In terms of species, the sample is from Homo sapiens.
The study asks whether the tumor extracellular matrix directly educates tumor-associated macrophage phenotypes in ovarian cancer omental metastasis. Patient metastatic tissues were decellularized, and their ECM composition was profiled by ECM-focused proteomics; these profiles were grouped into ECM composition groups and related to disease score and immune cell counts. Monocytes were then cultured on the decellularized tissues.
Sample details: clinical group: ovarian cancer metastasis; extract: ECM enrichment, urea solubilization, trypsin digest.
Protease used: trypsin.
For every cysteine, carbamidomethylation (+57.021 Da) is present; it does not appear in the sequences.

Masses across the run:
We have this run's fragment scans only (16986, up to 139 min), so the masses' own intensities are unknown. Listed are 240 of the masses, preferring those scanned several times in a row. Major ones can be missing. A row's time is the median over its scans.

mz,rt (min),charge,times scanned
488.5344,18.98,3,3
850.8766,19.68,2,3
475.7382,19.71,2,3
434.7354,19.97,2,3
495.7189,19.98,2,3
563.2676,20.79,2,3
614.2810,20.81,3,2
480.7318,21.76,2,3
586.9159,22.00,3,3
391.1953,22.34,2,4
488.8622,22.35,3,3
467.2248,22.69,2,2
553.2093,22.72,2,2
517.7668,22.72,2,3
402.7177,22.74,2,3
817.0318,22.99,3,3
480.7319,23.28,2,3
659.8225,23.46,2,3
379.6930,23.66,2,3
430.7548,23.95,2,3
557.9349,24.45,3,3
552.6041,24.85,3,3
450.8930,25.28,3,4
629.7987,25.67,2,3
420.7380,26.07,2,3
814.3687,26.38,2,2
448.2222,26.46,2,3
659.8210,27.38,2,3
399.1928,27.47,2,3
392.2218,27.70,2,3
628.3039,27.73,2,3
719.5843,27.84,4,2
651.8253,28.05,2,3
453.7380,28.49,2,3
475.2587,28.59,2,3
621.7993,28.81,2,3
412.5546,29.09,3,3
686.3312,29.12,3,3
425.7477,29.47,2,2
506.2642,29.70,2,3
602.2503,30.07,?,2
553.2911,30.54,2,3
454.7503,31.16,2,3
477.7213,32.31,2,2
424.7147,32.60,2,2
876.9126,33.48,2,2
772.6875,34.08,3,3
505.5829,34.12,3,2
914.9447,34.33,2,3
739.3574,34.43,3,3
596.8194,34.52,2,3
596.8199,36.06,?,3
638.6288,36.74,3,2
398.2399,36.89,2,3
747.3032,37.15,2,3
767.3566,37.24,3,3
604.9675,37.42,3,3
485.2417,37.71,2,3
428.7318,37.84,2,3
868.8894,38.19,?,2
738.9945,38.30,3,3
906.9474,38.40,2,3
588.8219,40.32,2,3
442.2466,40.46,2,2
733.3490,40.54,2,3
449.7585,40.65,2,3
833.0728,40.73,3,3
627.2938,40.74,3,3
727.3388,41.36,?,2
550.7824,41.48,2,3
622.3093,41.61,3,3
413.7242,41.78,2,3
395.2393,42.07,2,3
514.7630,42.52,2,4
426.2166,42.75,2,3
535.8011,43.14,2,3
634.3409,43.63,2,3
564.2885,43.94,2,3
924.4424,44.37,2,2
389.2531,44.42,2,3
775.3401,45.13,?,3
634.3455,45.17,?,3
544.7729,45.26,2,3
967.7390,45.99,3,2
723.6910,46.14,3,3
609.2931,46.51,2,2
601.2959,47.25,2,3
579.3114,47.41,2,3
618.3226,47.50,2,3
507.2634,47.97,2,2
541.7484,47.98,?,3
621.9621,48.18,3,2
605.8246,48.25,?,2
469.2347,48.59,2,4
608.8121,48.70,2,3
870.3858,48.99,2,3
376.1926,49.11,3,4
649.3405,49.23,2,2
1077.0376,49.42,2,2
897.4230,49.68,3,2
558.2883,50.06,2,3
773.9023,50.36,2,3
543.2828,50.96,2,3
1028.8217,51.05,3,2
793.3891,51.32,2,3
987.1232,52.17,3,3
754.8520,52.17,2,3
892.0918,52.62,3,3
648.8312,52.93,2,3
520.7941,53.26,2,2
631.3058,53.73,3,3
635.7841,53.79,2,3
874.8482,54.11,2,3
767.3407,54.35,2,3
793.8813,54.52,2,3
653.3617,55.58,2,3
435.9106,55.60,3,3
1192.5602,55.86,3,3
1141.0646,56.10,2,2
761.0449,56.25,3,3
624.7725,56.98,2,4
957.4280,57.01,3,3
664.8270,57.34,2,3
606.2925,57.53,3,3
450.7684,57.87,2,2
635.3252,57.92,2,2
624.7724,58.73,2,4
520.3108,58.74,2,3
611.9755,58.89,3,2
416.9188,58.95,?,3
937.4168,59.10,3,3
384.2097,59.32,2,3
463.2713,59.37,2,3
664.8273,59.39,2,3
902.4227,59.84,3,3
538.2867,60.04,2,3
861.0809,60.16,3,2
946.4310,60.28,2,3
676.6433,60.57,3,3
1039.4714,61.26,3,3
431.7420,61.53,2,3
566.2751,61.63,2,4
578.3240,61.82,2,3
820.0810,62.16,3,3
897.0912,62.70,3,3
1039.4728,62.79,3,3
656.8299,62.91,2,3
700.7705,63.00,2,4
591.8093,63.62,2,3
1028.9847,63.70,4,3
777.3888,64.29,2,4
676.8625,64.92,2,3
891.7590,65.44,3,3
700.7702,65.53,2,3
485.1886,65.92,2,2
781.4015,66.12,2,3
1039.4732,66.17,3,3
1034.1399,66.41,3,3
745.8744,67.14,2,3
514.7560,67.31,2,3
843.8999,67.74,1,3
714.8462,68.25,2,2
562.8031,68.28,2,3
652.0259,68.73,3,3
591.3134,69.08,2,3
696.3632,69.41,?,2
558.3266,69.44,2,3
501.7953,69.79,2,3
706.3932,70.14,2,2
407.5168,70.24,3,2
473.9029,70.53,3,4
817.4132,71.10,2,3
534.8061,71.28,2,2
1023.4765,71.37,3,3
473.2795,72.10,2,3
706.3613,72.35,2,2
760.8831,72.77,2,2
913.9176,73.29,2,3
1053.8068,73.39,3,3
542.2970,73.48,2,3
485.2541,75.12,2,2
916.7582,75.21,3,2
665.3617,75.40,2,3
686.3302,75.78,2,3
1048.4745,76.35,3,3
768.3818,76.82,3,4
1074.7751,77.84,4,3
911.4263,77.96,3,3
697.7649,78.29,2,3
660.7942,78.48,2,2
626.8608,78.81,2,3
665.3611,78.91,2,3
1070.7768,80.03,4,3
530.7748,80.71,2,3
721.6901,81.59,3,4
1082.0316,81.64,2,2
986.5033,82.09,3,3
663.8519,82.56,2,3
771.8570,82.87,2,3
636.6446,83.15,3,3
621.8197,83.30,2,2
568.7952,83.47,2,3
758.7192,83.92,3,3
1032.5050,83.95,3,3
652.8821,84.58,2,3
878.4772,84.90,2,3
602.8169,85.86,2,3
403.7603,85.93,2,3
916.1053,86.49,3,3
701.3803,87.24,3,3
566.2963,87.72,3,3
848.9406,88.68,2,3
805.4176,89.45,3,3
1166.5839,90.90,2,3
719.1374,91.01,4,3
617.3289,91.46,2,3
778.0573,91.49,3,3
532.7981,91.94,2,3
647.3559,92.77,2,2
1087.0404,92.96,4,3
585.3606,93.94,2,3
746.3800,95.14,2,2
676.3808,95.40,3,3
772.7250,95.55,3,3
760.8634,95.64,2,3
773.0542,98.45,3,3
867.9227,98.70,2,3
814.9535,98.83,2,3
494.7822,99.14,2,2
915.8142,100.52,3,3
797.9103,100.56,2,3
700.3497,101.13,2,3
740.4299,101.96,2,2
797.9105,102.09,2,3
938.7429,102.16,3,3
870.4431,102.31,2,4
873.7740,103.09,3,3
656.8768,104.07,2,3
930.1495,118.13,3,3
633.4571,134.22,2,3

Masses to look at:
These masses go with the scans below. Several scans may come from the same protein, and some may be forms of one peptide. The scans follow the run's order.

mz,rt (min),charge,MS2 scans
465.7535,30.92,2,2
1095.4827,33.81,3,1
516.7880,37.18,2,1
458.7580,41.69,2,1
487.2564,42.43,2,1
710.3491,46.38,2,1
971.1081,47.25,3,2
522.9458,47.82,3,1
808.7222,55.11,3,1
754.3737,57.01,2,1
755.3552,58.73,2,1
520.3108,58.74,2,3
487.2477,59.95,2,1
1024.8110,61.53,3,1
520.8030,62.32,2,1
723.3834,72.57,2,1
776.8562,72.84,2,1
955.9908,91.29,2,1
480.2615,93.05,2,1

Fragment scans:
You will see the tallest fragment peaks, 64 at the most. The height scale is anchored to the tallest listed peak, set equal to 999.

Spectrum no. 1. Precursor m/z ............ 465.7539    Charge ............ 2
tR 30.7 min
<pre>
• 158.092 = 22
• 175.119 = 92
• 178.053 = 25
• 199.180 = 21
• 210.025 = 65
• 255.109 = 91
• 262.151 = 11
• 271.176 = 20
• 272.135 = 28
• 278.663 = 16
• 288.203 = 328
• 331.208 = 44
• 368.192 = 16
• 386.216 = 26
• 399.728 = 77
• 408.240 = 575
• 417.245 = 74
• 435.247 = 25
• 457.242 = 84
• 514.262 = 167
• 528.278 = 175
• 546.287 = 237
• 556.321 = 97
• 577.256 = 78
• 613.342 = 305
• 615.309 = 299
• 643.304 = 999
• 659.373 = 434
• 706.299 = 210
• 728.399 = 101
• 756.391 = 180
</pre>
Assignments:
- 158.092: y1-17
- 175.119: y1
- 255.109: b2-17
- 271.176: y2-17
- 272.135: b2
- 288.203: y2
- 368.192: b3-17
- 399.728: y6-17^2
- 408.240: y6^2
- 417.245: y3
- 457.242: parent-17^2
- 514.262: b4
- 528.278: y4-18
- 546.287: y4
- 615.309: a5
- 643.304: b5
- 659.373: y5
- 756.391: b6
Proposed peptide: DRIEEIR
Assignment confidence: high, 99%
Lower-ranked matches: none found
Protein: Mimecan (OGN, P20774) (or a close relative)

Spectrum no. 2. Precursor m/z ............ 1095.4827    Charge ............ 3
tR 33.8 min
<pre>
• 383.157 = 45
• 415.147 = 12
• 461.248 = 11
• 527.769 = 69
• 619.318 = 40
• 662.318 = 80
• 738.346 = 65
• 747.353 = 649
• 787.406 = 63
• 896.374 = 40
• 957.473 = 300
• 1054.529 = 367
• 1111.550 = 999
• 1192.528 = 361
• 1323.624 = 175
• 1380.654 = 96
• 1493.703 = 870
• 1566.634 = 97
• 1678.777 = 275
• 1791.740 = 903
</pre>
Assignments:
- 383.157: int. P(ox)GPD
- 415.147: int. DP(ox)GE
- 461.248: y4
- 527.769: y11^2
- 619.318: y6
- 662.318: y14^2
- 738.346: y16-18^2
- 747.353: y16^2
- 787.406: y8
- 896.374: b20^2
- 957.473: y10
- 1054.529: y11
- 1111.550: y12
- 1192.528: b14
- 1323.624: y14
- 1380.654: y15
- 1493.703: y16
- 1678.777: y18
- 1791.740: b20
Proposed peptide: GPAGPP(ox)GGP(ox)GDKGDP(ox)GEDGQP(ox)GPDGPP(ox)GPAGTTGQR
Assignment confidence: very low, 25%
Lower-ranked matches: something unlisted [medium, 75%]
Protein: Collagen alpha-2(V) chain (COL5A2, P05997), if the peptide is right

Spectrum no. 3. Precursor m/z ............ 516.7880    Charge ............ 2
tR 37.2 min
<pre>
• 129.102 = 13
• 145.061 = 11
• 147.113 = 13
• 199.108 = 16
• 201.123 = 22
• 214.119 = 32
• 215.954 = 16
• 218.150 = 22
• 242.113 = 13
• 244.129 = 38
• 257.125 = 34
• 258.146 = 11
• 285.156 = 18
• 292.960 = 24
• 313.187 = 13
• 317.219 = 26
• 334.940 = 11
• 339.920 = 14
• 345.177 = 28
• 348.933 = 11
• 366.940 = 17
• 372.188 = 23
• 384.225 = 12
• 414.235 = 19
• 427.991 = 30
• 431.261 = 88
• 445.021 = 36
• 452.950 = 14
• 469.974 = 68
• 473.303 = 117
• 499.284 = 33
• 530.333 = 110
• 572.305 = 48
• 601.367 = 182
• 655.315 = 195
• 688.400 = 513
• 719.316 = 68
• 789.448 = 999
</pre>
Assignments:
- 129.102: y1-18
- 145.061: b2
- 147.113: y1
- 201.123: y2-17
- 214.119: int. VN
- 218.150: y2
- 244.129: b3
- 258.146: int. GVT
- 285.156: int. AVN
- 313.187: int. VNV
- 317.219: y3
- 345.177: b4
- 372.188: int. SAVN
- 384.225: int. AVNV
- 414.235: y4-17
- 431.261: y4
- 530.333: y5
- 601.367: y6
- 688.400: y7
- 789.448: y8
Proposed peptide: SGVTSAVNVAK
Assignment confidence: high, 99%
Lower-ranked matches: none found
Protein: Perilipin-4 (PLIN4, Q96Q06)

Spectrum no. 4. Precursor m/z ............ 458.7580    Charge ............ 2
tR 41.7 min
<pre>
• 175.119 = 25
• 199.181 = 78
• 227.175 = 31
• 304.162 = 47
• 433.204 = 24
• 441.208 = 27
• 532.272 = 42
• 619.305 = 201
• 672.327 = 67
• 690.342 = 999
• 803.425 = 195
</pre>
Assignments:
- 175.119: y1
- 199.181: a2
- 227.175: b2
- 304.162: y2
- 433.204: y3
- 532.272: y4
- 619.305: y5
- 672.327: y6-18
- 690.342: y6
- 803.425: y7
Proposed peptide: LLASVEER
Assignment confidence: high, 99%
Lower-ranked matches: none found
Protein: EMILIN-1 (EMILIN1, Q9Y6C2)

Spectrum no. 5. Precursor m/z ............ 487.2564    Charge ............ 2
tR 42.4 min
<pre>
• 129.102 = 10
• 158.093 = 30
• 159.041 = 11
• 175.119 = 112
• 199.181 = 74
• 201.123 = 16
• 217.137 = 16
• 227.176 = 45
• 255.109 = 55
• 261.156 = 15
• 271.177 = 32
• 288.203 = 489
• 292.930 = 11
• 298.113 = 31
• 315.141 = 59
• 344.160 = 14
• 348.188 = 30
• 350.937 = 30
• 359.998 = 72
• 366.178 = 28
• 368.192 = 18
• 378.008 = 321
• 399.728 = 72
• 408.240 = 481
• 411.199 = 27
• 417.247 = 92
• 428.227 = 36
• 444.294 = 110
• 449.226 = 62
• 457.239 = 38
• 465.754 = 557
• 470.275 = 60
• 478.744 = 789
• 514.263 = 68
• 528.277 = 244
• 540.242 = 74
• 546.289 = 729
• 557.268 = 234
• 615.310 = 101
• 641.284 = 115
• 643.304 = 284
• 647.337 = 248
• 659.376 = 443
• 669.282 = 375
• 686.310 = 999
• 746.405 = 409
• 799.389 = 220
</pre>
Compared with scan 1, the neutral mass is about 43.00 Da heavier. Shared peaks include scan 1's y1, y2, y3, y4, y5 and y6^2. Moved by the same mass: scan 1's b2 to 315.141, b4 to 557.268, b5 to 686.310, b6 to 799.389.
Assignments:
- 158.093: y1-17
- 159.041: b1
- 175.119: y1
- 271.177: y2-17
- 288.203: y2
- 298.113: b2-17
- 315.141: b2
- 399.728: y6-17^2
- 408.240: y6^2
- 411.199: b3-17
- 417.247: y3
- 428.227: b3
- 478.744: parent-17^2
- 528.277: y4-18
- 540.242: b4-17
- 546.289: y4
- 557.268: b4
- 659.376: y5
- 669.282: b5-17
- 686.310: b5
- 799.389: b6
Proposed peptide: (carb)-DRIEEIR
Assignment confidence: fairly high, 90%
Lower-ranked matches: none found
Protein: Mimecan (OGN, P20774) (or a close relative)

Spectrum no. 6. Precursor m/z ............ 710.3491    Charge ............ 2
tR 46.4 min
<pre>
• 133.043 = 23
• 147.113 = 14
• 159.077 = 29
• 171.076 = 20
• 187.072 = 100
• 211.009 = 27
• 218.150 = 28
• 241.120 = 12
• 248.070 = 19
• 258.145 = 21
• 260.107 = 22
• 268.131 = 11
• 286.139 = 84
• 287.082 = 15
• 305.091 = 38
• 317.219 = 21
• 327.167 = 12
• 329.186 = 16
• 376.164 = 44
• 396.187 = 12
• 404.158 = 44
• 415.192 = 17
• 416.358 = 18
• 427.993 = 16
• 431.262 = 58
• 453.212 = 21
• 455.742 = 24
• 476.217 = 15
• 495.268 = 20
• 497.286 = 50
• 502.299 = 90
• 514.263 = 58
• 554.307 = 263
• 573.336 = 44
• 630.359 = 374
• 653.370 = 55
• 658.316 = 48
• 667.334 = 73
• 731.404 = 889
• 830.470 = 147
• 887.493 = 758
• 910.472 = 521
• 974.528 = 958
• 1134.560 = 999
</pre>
Assignments:
- 133.043: immonium C(cam)
- 147.113: y1
- 159.077: a2
- 187.072: b2
- 218.150: y2
- 248.070: int. CS
- 258.145: a3
- 260.107: int. VC
- 268.131: b3-18
- 286.139: b3
- 287.082: int. CSG-18
- 305.091: int. CSG
- 317.219: y3
- 404.158: int. VCSG
- 431.262: y4
- 502.299: y5
- 573.336: y6
- 630.359: y7
- 731.404: y8
- 830.470: y9
- 887.493: y10
- 974.528: y11
- 1134.560: y12
Proposed peptide: DAVCSGVTGAANVAK
Assignment confidence: high, 99%
Lower-ranked matches: none found
Protein: Perilipin-4 (PLIN4, Q96Q06)

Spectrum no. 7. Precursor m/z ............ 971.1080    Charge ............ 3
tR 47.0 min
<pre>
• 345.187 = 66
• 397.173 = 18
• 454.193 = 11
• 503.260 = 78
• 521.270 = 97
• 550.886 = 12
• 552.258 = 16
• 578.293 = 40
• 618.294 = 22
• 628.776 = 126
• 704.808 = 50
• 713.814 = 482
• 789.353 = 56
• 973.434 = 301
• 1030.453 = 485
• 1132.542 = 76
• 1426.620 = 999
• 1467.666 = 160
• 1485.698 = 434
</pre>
Assignments:
- 345.187: y3
- 397.173: int. EP(ox)GP
- 454.193: int. P(ox)GPEG
- 503.260: y5
- 521.270: b6
- 578.293: b7
- 618.294: y6
- 628.776: y13^2
- 704.808: y15-18^2
- 713.814: y15^2
- 789.353: y8
- 973.434: y10
- 1030.453: y11
- 1426.620: y15
- 1467.666: b17-18
- 1485.698: b17
Proposed peptide: GPP(ox)GPVGP(ox)PGSNGPVGEP(ox)GPEGP(ox)AGNDGTP(ox)GR
Assignment confidence: very low, 20%
Lower-ranked matches: GPPGP(ox)VGPP(ox)GSNGPVGEP(ox)GPEGP(ox)AGNDGTP(ox)GR [very low, 20%]; something unlisted [low, 60%]
Protein: Collagen alpha-2(V) chain (COL5A2, P05997), if the peptide is right

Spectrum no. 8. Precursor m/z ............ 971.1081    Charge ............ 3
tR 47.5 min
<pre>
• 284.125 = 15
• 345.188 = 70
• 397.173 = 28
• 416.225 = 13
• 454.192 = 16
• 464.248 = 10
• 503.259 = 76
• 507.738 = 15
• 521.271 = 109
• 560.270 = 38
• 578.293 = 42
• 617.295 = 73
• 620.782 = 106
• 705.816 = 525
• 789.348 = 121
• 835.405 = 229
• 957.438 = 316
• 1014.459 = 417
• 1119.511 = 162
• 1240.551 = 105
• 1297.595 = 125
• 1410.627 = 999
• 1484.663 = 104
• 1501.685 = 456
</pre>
Assignments:
- 284.125: int. GP(ox)P(ox)
- 345.188: y3
- 397.173: int. EP(ox)GP
- 454.192: int. P(ox)GPEG
- 464.248: int. PP(ox)GPV
- 503.259: y5
- 507.738: y11^2
- 521.271: b6
- 578.293: b7
- 620.782: y13^2
- 705.816: y15^2
- 789.348: y8
- 957.438: y10
- 1014.459: y11
- 1119.511: b13
- 1240.551: y13
- 1410.627: y15
- 1484.663: b17-17
- 1501.685: b17
Proposed peptide: GPP(ox)GPVGP(ox)P(ox)GSNGPVGEP(ox)GPEGPAGNDGTP(ox)GR
Assignment confidence: very low, 35%
Lower-ranked matches: something unlisted [medium, 65%]
Protein: Collagen alpha-2(V) chain (COL5A2, P05997), if the peptide is right

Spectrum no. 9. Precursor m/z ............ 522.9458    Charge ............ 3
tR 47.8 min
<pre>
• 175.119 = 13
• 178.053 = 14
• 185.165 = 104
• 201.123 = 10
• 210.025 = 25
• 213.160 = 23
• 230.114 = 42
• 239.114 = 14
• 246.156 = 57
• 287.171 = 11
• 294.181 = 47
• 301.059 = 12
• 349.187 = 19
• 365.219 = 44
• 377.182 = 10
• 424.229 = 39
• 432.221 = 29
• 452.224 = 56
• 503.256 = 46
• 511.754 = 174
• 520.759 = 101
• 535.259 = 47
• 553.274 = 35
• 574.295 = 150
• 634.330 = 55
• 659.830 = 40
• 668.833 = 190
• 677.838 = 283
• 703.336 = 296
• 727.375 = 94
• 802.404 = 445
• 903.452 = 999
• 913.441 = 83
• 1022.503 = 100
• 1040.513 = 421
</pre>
Assignments:
- 175.119: y1
- 185.165: a2
- 201.123: int. TV
- 213.160: b2
- 239.114: int. HT
- 246.156: y2
- 432.221: y4
- 503.256: y5
- 511.754: y10-18^2
- 520.759: y10^2
- 574.295: y6
- 668.833: y14-18^2
- 677.838: y14^2
- 703.336: y7
- 727.375: y15^2
- 802.404: y8
- 903.452: y9
- 1022.503: y10-18
- 1040.513: y10
Proposed peptide: LVGSGLHTVEAAGEAR
Assignment confidence: high, 99%
Lower-ranked matches: none found
Protein: EMILIN-1 (EMILIN1, Q9Y6C2)

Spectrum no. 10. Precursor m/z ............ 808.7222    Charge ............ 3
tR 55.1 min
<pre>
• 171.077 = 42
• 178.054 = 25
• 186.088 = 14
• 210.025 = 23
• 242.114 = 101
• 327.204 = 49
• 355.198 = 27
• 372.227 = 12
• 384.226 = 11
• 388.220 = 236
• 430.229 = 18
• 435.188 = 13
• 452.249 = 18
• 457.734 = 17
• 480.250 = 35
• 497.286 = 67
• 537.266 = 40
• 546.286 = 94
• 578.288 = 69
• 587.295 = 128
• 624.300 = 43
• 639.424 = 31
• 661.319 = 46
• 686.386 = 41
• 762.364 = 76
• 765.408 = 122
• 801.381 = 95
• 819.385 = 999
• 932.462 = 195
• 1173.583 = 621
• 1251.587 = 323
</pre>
Assignments:
- 171.077: int. P(ox)G
- 242.114: int. P(ox)GA
- 355.198: int. LP(ox)GA
- 388.220: y4
- 457.734: y10-18^2
- 537.266: int. PP(ox)GP(ox)VG
- 546.286: y6
- 578.288: y13-18^2
- 587.295: y13^2
- 661.319: y7
- 762.364: y8
- 801.381: y9-18
- 819.385: y9
- 932.462: y10
- 1173.583: y13
- 1251.587: b14
Proposed peptide: GETGPP(ox)GP(ox)VGSP(ox)GLP(ox)GAIGTDGTP(ox)GAK
Assignment confidence: very low, 20%
Lower-ranked matches: GETGP(ox)P(ox)GPVGSP(ox)GLP(ox)GAIGTDGTP(ox)GAK [very low, 20%]; something unlisted [low, 60%]
Protein: Collagen alpha-2(V) chain (COL5A2, P05997), if the peptide is right

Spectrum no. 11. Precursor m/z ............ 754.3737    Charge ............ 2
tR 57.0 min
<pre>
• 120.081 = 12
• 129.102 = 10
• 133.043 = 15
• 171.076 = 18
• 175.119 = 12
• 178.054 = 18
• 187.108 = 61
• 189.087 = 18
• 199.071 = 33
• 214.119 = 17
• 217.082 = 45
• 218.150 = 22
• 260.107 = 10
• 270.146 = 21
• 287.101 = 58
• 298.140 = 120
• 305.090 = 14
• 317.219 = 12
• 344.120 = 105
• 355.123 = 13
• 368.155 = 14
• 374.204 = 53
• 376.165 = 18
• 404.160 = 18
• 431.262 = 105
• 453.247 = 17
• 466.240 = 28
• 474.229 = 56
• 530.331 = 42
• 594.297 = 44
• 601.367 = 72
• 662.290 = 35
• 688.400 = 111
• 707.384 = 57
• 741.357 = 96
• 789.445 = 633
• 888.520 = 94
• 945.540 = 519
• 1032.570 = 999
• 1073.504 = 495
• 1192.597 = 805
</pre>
Relative to scan 3, the neutral mass is about 475.17 Da heavier. Shared peaks include scan 3's y2, y3, y4, y5, y6, y7 and y8.
Assignments:
- 129.102: y1-18
- 133.043: immonium C(cam)
- 189.087: a2
- 199.071: b2-18
- 214.119: int. VN
- 217.082: b2
- 218.150: y2
- 260.107: int. VC
- 298.140: b3-18
- 305.090: int. CSG
- 317.219: y3
- 404.160: int. VCSG
- 431.262: y4
- 530.331: y5
- 601.367: y6
- 688.400: y7
- 789.445: y8
- 888.520: y9
- 945.540: y10
- 1032.570: y11
- 1192.597: y12
Proposed peptide: DTVCSGVTSAVNVAK
Assignment confidence: high, 99%
Lower-ranked matches: none found
Protein: Perilipin-4 (PLIN4, Q96Q06)

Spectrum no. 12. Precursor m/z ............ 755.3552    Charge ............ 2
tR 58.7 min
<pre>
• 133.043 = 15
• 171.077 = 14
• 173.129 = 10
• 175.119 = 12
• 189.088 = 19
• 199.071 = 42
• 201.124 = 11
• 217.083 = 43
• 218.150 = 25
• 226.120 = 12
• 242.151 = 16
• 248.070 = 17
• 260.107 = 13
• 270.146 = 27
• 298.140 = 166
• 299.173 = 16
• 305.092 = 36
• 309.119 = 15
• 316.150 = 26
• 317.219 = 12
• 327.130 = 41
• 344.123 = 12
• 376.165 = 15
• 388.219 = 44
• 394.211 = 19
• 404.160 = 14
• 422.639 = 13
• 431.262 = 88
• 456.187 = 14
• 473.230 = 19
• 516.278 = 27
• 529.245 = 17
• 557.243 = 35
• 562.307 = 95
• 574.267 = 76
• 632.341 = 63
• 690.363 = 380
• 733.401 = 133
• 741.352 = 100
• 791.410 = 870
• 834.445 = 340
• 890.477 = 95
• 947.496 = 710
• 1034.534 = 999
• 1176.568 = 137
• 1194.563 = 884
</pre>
Assignments:
- 133.043: immonium C(cam)
- 189.088: a2
- 199.071: b2-18
- 201.124: y2-17
- 217.083: b2
- 218.150: y2
- 248.070: int. CS
- 260.107: int. VC
- 298.140: b3-18
- 305.092: int. CSG
- 316.150: b3
- 317.219: y3
- 404.160: int. VCSG
- 431.262: y4
- 562.307: y5
- 690.363: y7
- 791.410: y8
- 890.477: y9
- 947.496: y10
- 1034.534: y11
- 1194.563: y12
Proposed peptide: DTVCSGVTGAMNVAK
Assignment confidence: high, 99%
Lower-ranked matches: none found
Protein: Perilipin-4 (PLIN4, Q96Q06)

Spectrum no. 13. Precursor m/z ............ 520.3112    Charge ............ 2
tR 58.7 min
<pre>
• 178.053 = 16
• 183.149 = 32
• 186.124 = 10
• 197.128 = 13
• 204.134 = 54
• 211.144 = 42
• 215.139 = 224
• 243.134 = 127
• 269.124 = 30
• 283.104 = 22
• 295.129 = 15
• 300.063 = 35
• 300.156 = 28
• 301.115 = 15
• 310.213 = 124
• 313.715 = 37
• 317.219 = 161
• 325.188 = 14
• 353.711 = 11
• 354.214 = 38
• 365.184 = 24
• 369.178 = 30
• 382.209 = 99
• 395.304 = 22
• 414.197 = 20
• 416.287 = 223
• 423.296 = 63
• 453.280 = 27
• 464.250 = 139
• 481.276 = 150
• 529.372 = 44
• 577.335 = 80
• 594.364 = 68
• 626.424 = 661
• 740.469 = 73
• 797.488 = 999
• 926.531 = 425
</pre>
Assignments:
- 183.149: int. PI-28
- 186.124: y2-18
- 204.134: y2
- 211.144: int. PI
- 215.139: a2
- 243.134: b2
- 269.124: int. GNP
- 283.104: int. EGN-18
- 300.156: b3
- 301.115: int. EGN
- 310.213: int. PIV
- 313.715: y6^2
- 317.219: y3
- 325.188: int. NPI
- 382.209: int. GNPI
- 414.197: b4
- 416.287: y4
- 423.296: int. PIVL
- 529.372: y5
- 626.424: y6
- 740.469: y7
- 797.488: y8
- 926.531: y9
Proposed peptide: LEGNPIVLGK
Assignment confidence: high, 99%
Lower-ranked matches: none found
Protein: Mimecan (OGN, P20774)

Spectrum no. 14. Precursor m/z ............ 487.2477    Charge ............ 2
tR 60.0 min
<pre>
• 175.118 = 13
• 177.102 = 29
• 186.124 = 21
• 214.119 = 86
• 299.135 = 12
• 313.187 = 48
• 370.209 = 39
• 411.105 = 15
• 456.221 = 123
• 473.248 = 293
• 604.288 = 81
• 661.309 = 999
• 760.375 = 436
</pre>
Assignments:
- 175.118: y1
- 186.124: a2
- 214.119: b2
- 299.135: int. P(ox)GQ
- 313.187: b3
- 370.209: b4
- 456.221: y4-17
- 473.248: y4
- 604.288: y5
- 661.309: y6
- 760.375: y7
Proposed peptide: (carb)-GIVGMP(ox)GQR
Assignment confidence: fairly high, 90%
Lower-ranked matches: none found
Protein: Collagen alpha-2(V) chain (COL5A2, P05997)

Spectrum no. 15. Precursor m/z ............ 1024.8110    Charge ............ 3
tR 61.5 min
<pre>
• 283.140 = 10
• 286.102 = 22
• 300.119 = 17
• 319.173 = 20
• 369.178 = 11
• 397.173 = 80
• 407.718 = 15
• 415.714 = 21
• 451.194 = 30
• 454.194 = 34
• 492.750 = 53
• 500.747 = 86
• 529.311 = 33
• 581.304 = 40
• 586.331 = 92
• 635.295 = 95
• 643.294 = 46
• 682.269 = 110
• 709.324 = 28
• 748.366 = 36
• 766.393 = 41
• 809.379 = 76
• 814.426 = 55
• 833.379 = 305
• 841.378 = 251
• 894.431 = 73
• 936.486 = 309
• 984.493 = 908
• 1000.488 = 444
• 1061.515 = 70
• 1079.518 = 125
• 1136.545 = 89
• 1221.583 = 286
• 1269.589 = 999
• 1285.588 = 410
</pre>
Assignments:
- 283.140: b3
- 286.102: int. P(ox)GD
- 300.119: int. P(ox)GE
- 319.173: y3
- 369.178: int. PTGP(ox)
- 407.718: y8^2
- 492.750: y10^2
- 529.311: y5
- 581.304: b6
- 586.331: y6
- 635.295: y13^2
- 748.366: b8-18
- 766.393: b8
- 814.426: y8
- 841.378: y17^2
- 984.493: y10
- 1061.515: b12-18
- 1079.518: b12
- 1136.545: b13
- 1269.589: y13
Proposed peptide: GPQGLQGQQGGAGPTGP(ox)P(ox)GEP(ox)GDP(ox)GPMGPIGSR
Assignment confidence: very low, 15%
Lower-ranked matches: GPQGLQGQQGGAGP(ox)TGPP(ox)GEP(ox)GDP(ox)GPMGPIGSR [very low, 15%]; something unlisted [medium, 70%]
Protein: Collagen alpha-2(V) chain (COL5A2, P05997), if the peptide is right

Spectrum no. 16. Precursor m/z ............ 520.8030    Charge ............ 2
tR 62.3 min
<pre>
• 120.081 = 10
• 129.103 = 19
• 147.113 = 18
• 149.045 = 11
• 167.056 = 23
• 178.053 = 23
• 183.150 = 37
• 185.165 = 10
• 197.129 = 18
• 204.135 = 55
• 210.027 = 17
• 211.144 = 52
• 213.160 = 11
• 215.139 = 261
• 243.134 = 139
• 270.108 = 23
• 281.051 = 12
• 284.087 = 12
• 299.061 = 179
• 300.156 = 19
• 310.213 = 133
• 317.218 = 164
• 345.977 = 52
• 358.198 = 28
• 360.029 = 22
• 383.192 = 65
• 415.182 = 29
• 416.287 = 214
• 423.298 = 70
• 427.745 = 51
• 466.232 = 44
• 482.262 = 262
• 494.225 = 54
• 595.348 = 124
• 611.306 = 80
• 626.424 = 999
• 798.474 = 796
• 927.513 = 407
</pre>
Against scan 13, this peptide measures about 0.98 Da heavier. Recurring here: that scan's b2, b3, y2, y3, y4 and y6. Moved by the same mass: that scan's b4 to 415.182, y8 to 798.474, y9 to 927.513.
Assignments:
- 129.103: y1-18
- 147.113: y1
- 183.150: int. PI-28
- 185.165: int. IV-28
- 204.135: y2
- 211.144: int. PI
- 213.160: int. IV
- 215.139: a2
- 243.134: b2
- 270.108: int. GN(deam)P
- 300.156: b3
- 310.213: int. PIV
- 317.218: y3
- 383.192: int. GN(deam)PI
- 415.182: b4
- 416.287: y4
- 423.298: int. PIVL
- 494.225: b5-18
- 626.424: y6
- 798.474: y8
- 927.513: y9
Proposed peptide: LEGN(deam)PIVLGK
Assignment confidence: high, 99%
Lower-ranked matches: none found
Protein: Mimecan (OGN, P20774)

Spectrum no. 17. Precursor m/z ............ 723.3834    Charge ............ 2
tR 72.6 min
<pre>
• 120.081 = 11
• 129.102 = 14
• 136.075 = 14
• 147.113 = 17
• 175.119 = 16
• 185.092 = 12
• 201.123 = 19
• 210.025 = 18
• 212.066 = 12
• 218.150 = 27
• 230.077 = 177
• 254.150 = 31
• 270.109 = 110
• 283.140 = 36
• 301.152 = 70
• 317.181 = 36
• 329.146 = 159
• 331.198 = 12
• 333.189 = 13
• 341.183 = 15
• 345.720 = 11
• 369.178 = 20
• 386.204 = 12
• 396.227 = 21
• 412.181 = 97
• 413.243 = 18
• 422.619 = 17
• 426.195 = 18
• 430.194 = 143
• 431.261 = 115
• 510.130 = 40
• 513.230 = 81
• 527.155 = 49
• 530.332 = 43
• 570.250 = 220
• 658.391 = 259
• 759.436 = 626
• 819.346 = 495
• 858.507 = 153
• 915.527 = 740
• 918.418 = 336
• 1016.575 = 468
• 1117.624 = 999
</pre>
Assignments:
- 129.102: y1-18
- 147.113: y1
- 201.123: y2-17
- 212.066: b2-18
- 218.150: y2
- 230.077: b2
- 301.152: a3
- 329.146: b3
- 412.181: b4-18
- 430.194: b4
- 431.261: y4
- 513.230: b5-18
- 530.332: y5
- 570.250: b6-18
- 658.391: y7
- 759.436: y8
- 858.507: y9
- 915.527: y10
- 1016.575: y11
- 1117.624: y12
Proposed peptide: (carb)-DAVTTGVTGAVNVAK
Assignment confidence: medium, 80%
Lower-ranked matches: something unlisted [very low, 20%]
Protein: Perilipin-4 (PLIN4, Q96Q06), if the peptide is right

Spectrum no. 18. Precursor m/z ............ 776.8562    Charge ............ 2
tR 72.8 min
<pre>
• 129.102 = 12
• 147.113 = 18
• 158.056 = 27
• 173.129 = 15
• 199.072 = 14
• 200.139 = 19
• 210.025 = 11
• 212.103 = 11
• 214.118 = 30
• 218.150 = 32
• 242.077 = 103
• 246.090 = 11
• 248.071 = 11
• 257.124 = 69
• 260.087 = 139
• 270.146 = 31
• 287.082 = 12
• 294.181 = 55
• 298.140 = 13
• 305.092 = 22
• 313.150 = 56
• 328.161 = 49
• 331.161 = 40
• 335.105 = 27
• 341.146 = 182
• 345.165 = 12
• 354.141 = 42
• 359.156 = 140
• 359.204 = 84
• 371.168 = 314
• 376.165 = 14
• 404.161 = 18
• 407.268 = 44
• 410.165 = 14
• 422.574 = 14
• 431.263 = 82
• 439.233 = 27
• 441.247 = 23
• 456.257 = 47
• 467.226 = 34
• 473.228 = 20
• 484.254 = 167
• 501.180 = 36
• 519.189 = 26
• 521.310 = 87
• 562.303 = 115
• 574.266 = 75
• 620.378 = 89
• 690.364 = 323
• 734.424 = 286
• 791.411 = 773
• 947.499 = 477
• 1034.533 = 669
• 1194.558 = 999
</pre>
Compared with scan 12, the neutral mass is about 43.00 Da heavier. Recurring here: scan 12's y2, y4, y5, y7, y8, y10, y11 and y12. Shifted by that mass: that scan's b2 to 260.087, b3 to 359.156.
Assignments:
- 129.102: y1-18
- 147.113: y1
- 200.139: y2-18
- 214.118: int. NV
- 218.150: y2
- 242.077: b2-18
- 246.090: int. MN
- 248.071: int. CS
- 260.087: b2
- 287.082: int. CSG-18
- 305.092: int. CSG
- 331.161: a3
- 341.146: b3-18
- 359.156: b3
- 404.161: int. VCSG
- 431.263: y4
- 501.180: b4-18
- 519.189: b4
- 562.303: y5
- 690.364: y7
- 791.411: y8
- 947.499: y10
- 1034.533: y11
- 1194.558: y12
Proposed peptide: (carb)-DTVCSGVTGAMNVAK
Assignment confidence: medium, 75%
Lower-ranked matches: something unlisted [very low, 25%]
Protein: Perilipin-4 (PLIN4, Q96Q06), if the peptide is right

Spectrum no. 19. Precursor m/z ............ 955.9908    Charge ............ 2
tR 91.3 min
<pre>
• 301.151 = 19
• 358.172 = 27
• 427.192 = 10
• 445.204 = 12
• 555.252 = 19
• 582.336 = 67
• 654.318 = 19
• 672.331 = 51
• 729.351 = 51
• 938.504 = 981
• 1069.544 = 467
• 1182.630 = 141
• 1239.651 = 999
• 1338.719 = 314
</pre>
Assignments:
- 301.151: b3
- 358.172: b4
- 427.192: b5-18
- 445.204: b5
- 555.252: b6-18
- 582.336: y6
- 654.318: b7-18
- 672.331: b7
- 729.351: b8
- 938.504: y10
- 1069.544: y11
- 1182.630: y12
- 1239.651: y13
- 1338.719: y14
Proposed peptide: (carb)-SGLGSQVGLMP(ox)GSVGPVGPR
Assignment confidence: low, 40%
Lower-ranked matches: something unlisted [low, 60%]
Protein: Collagen alpha-2(V) chain (COL5A2, P05997), if the peptide is right

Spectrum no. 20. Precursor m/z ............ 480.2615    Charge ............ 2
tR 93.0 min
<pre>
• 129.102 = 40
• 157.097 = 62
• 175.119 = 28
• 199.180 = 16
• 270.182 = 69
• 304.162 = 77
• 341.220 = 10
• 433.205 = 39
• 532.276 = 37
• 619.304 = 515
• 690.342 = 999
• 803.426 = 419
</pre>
Compared with scan 4, this peptide measures about 43.01 Da heavier. The peaks in common include scan 4's y1, y2, y3, y4, y5, y6 and y7. Shifted by that mass: scan 4's b2 to 270.182.
Assignments:
- 129.102: a1
- 157.097: b1
- 175.119: y1
- 270.182: b2
- 304.162: y2
- 341.220: b3
- 433.205: y3
- 532.276: y4
- 619.304: y5
- 690.342: y6
- 803.426: y7
Proposed peptide: (carb)-LLASVEER
Assignment confidence: fairly high, 85%
Lower-ranked matches: something unlisted [very low, 15%]
Protein: EMILIN-1 (EMILIN1, Q9Y6C2)

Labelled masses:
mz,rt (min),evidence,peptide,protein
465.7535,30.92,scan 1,DRIEEIR,OGN (or a close relative)
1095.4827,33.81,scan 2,GPAGPP(ox)GGP(ox)GDKGDP(ox)GEDGQP(ox)GPDGPP(ox)GPAGTTGQR (only a guess),"COL5A2, if the peptide is right"
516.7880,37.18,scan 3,SGVTSAVNVAK,PLIN4
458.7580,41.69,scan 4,LLASVEER,EMILIN1
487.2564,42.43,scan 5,(carb)-DRIEEIR,OGN (or a close relative)
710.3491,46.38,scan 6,DAVCSGVTGAANVAK,PLIN4
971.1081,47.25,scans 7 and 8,GPP(ox)GPVGP(ox)P(ox)GSNGPVGEP(ox)GPEGPAGNDGTP(ox)GR (only a guess),"COL5A2, if the peptide is right"
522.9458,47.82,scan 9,LVGSGLHTVEAAGEAR,EMILIN1
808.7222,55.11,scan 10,GETGPP(ox)GP(ox)VGSP(ox)GLP(ox)GAIGTDGTP(ox)GAK (only a guess),"COL5A2, if the peptide is right"
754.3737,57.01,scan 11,DTVCSGVTSAVNVAK,PLIN4
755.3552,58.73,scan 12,DTVCSGVTGAMNVAK,PLIN4
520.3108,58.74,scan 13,LEGNPIVLGK,OGN
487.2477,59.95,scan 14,(carb)-GIVGMP(ox)GQR,COL5A2
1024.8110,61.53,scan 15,GPQGLQGQQGGAGPTGP(ox)P(ox)GEP(ox)GDP(ox)GPMGPIGSR (only a guess),"COL5A2, if the peptide is right"
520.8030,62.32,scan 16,LEGN(deam)PIVLGK,OGN
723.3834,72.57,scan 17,(carb)-DAVTTGVTGAVNVAK (uncertain),"PLIN4, if the peptide is right"
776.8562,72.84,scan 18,(carb)-DTVCSGVTGAMNVAK (uncertain),"PLIN4, if the peptide is right"
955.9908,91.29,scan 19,(carb)-SGLGSQVGLMP(ox)GSVGPVGPR (only a guess),"COL5A2, if the peptide is right"
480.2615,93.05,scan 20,(carb)-LLASVEER,EMILIN1

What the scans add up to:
- Scans 1, 5, 13 and 16: 2 peptides of Mimecan (OGN, P20774). These scans cover residues 265-281 of its 298 residues. 1 of the peptides could also come from a close relative.
- Scans 3, 6, 11 and 12: 4 peptides of Perilipin-4 (PLIN4, Q96Q06). These scans cover residues 269-283, 533-547 and 797-811 of its 1371 residues. Scans 17 and 18 may belong here too.
- Scans 4, 9 and 20: 2 peptides of EMILIN-1 (EMILIN1, Q9Y6C2). These scans cover residues 329-336 and 513-528 of its 1016 residues.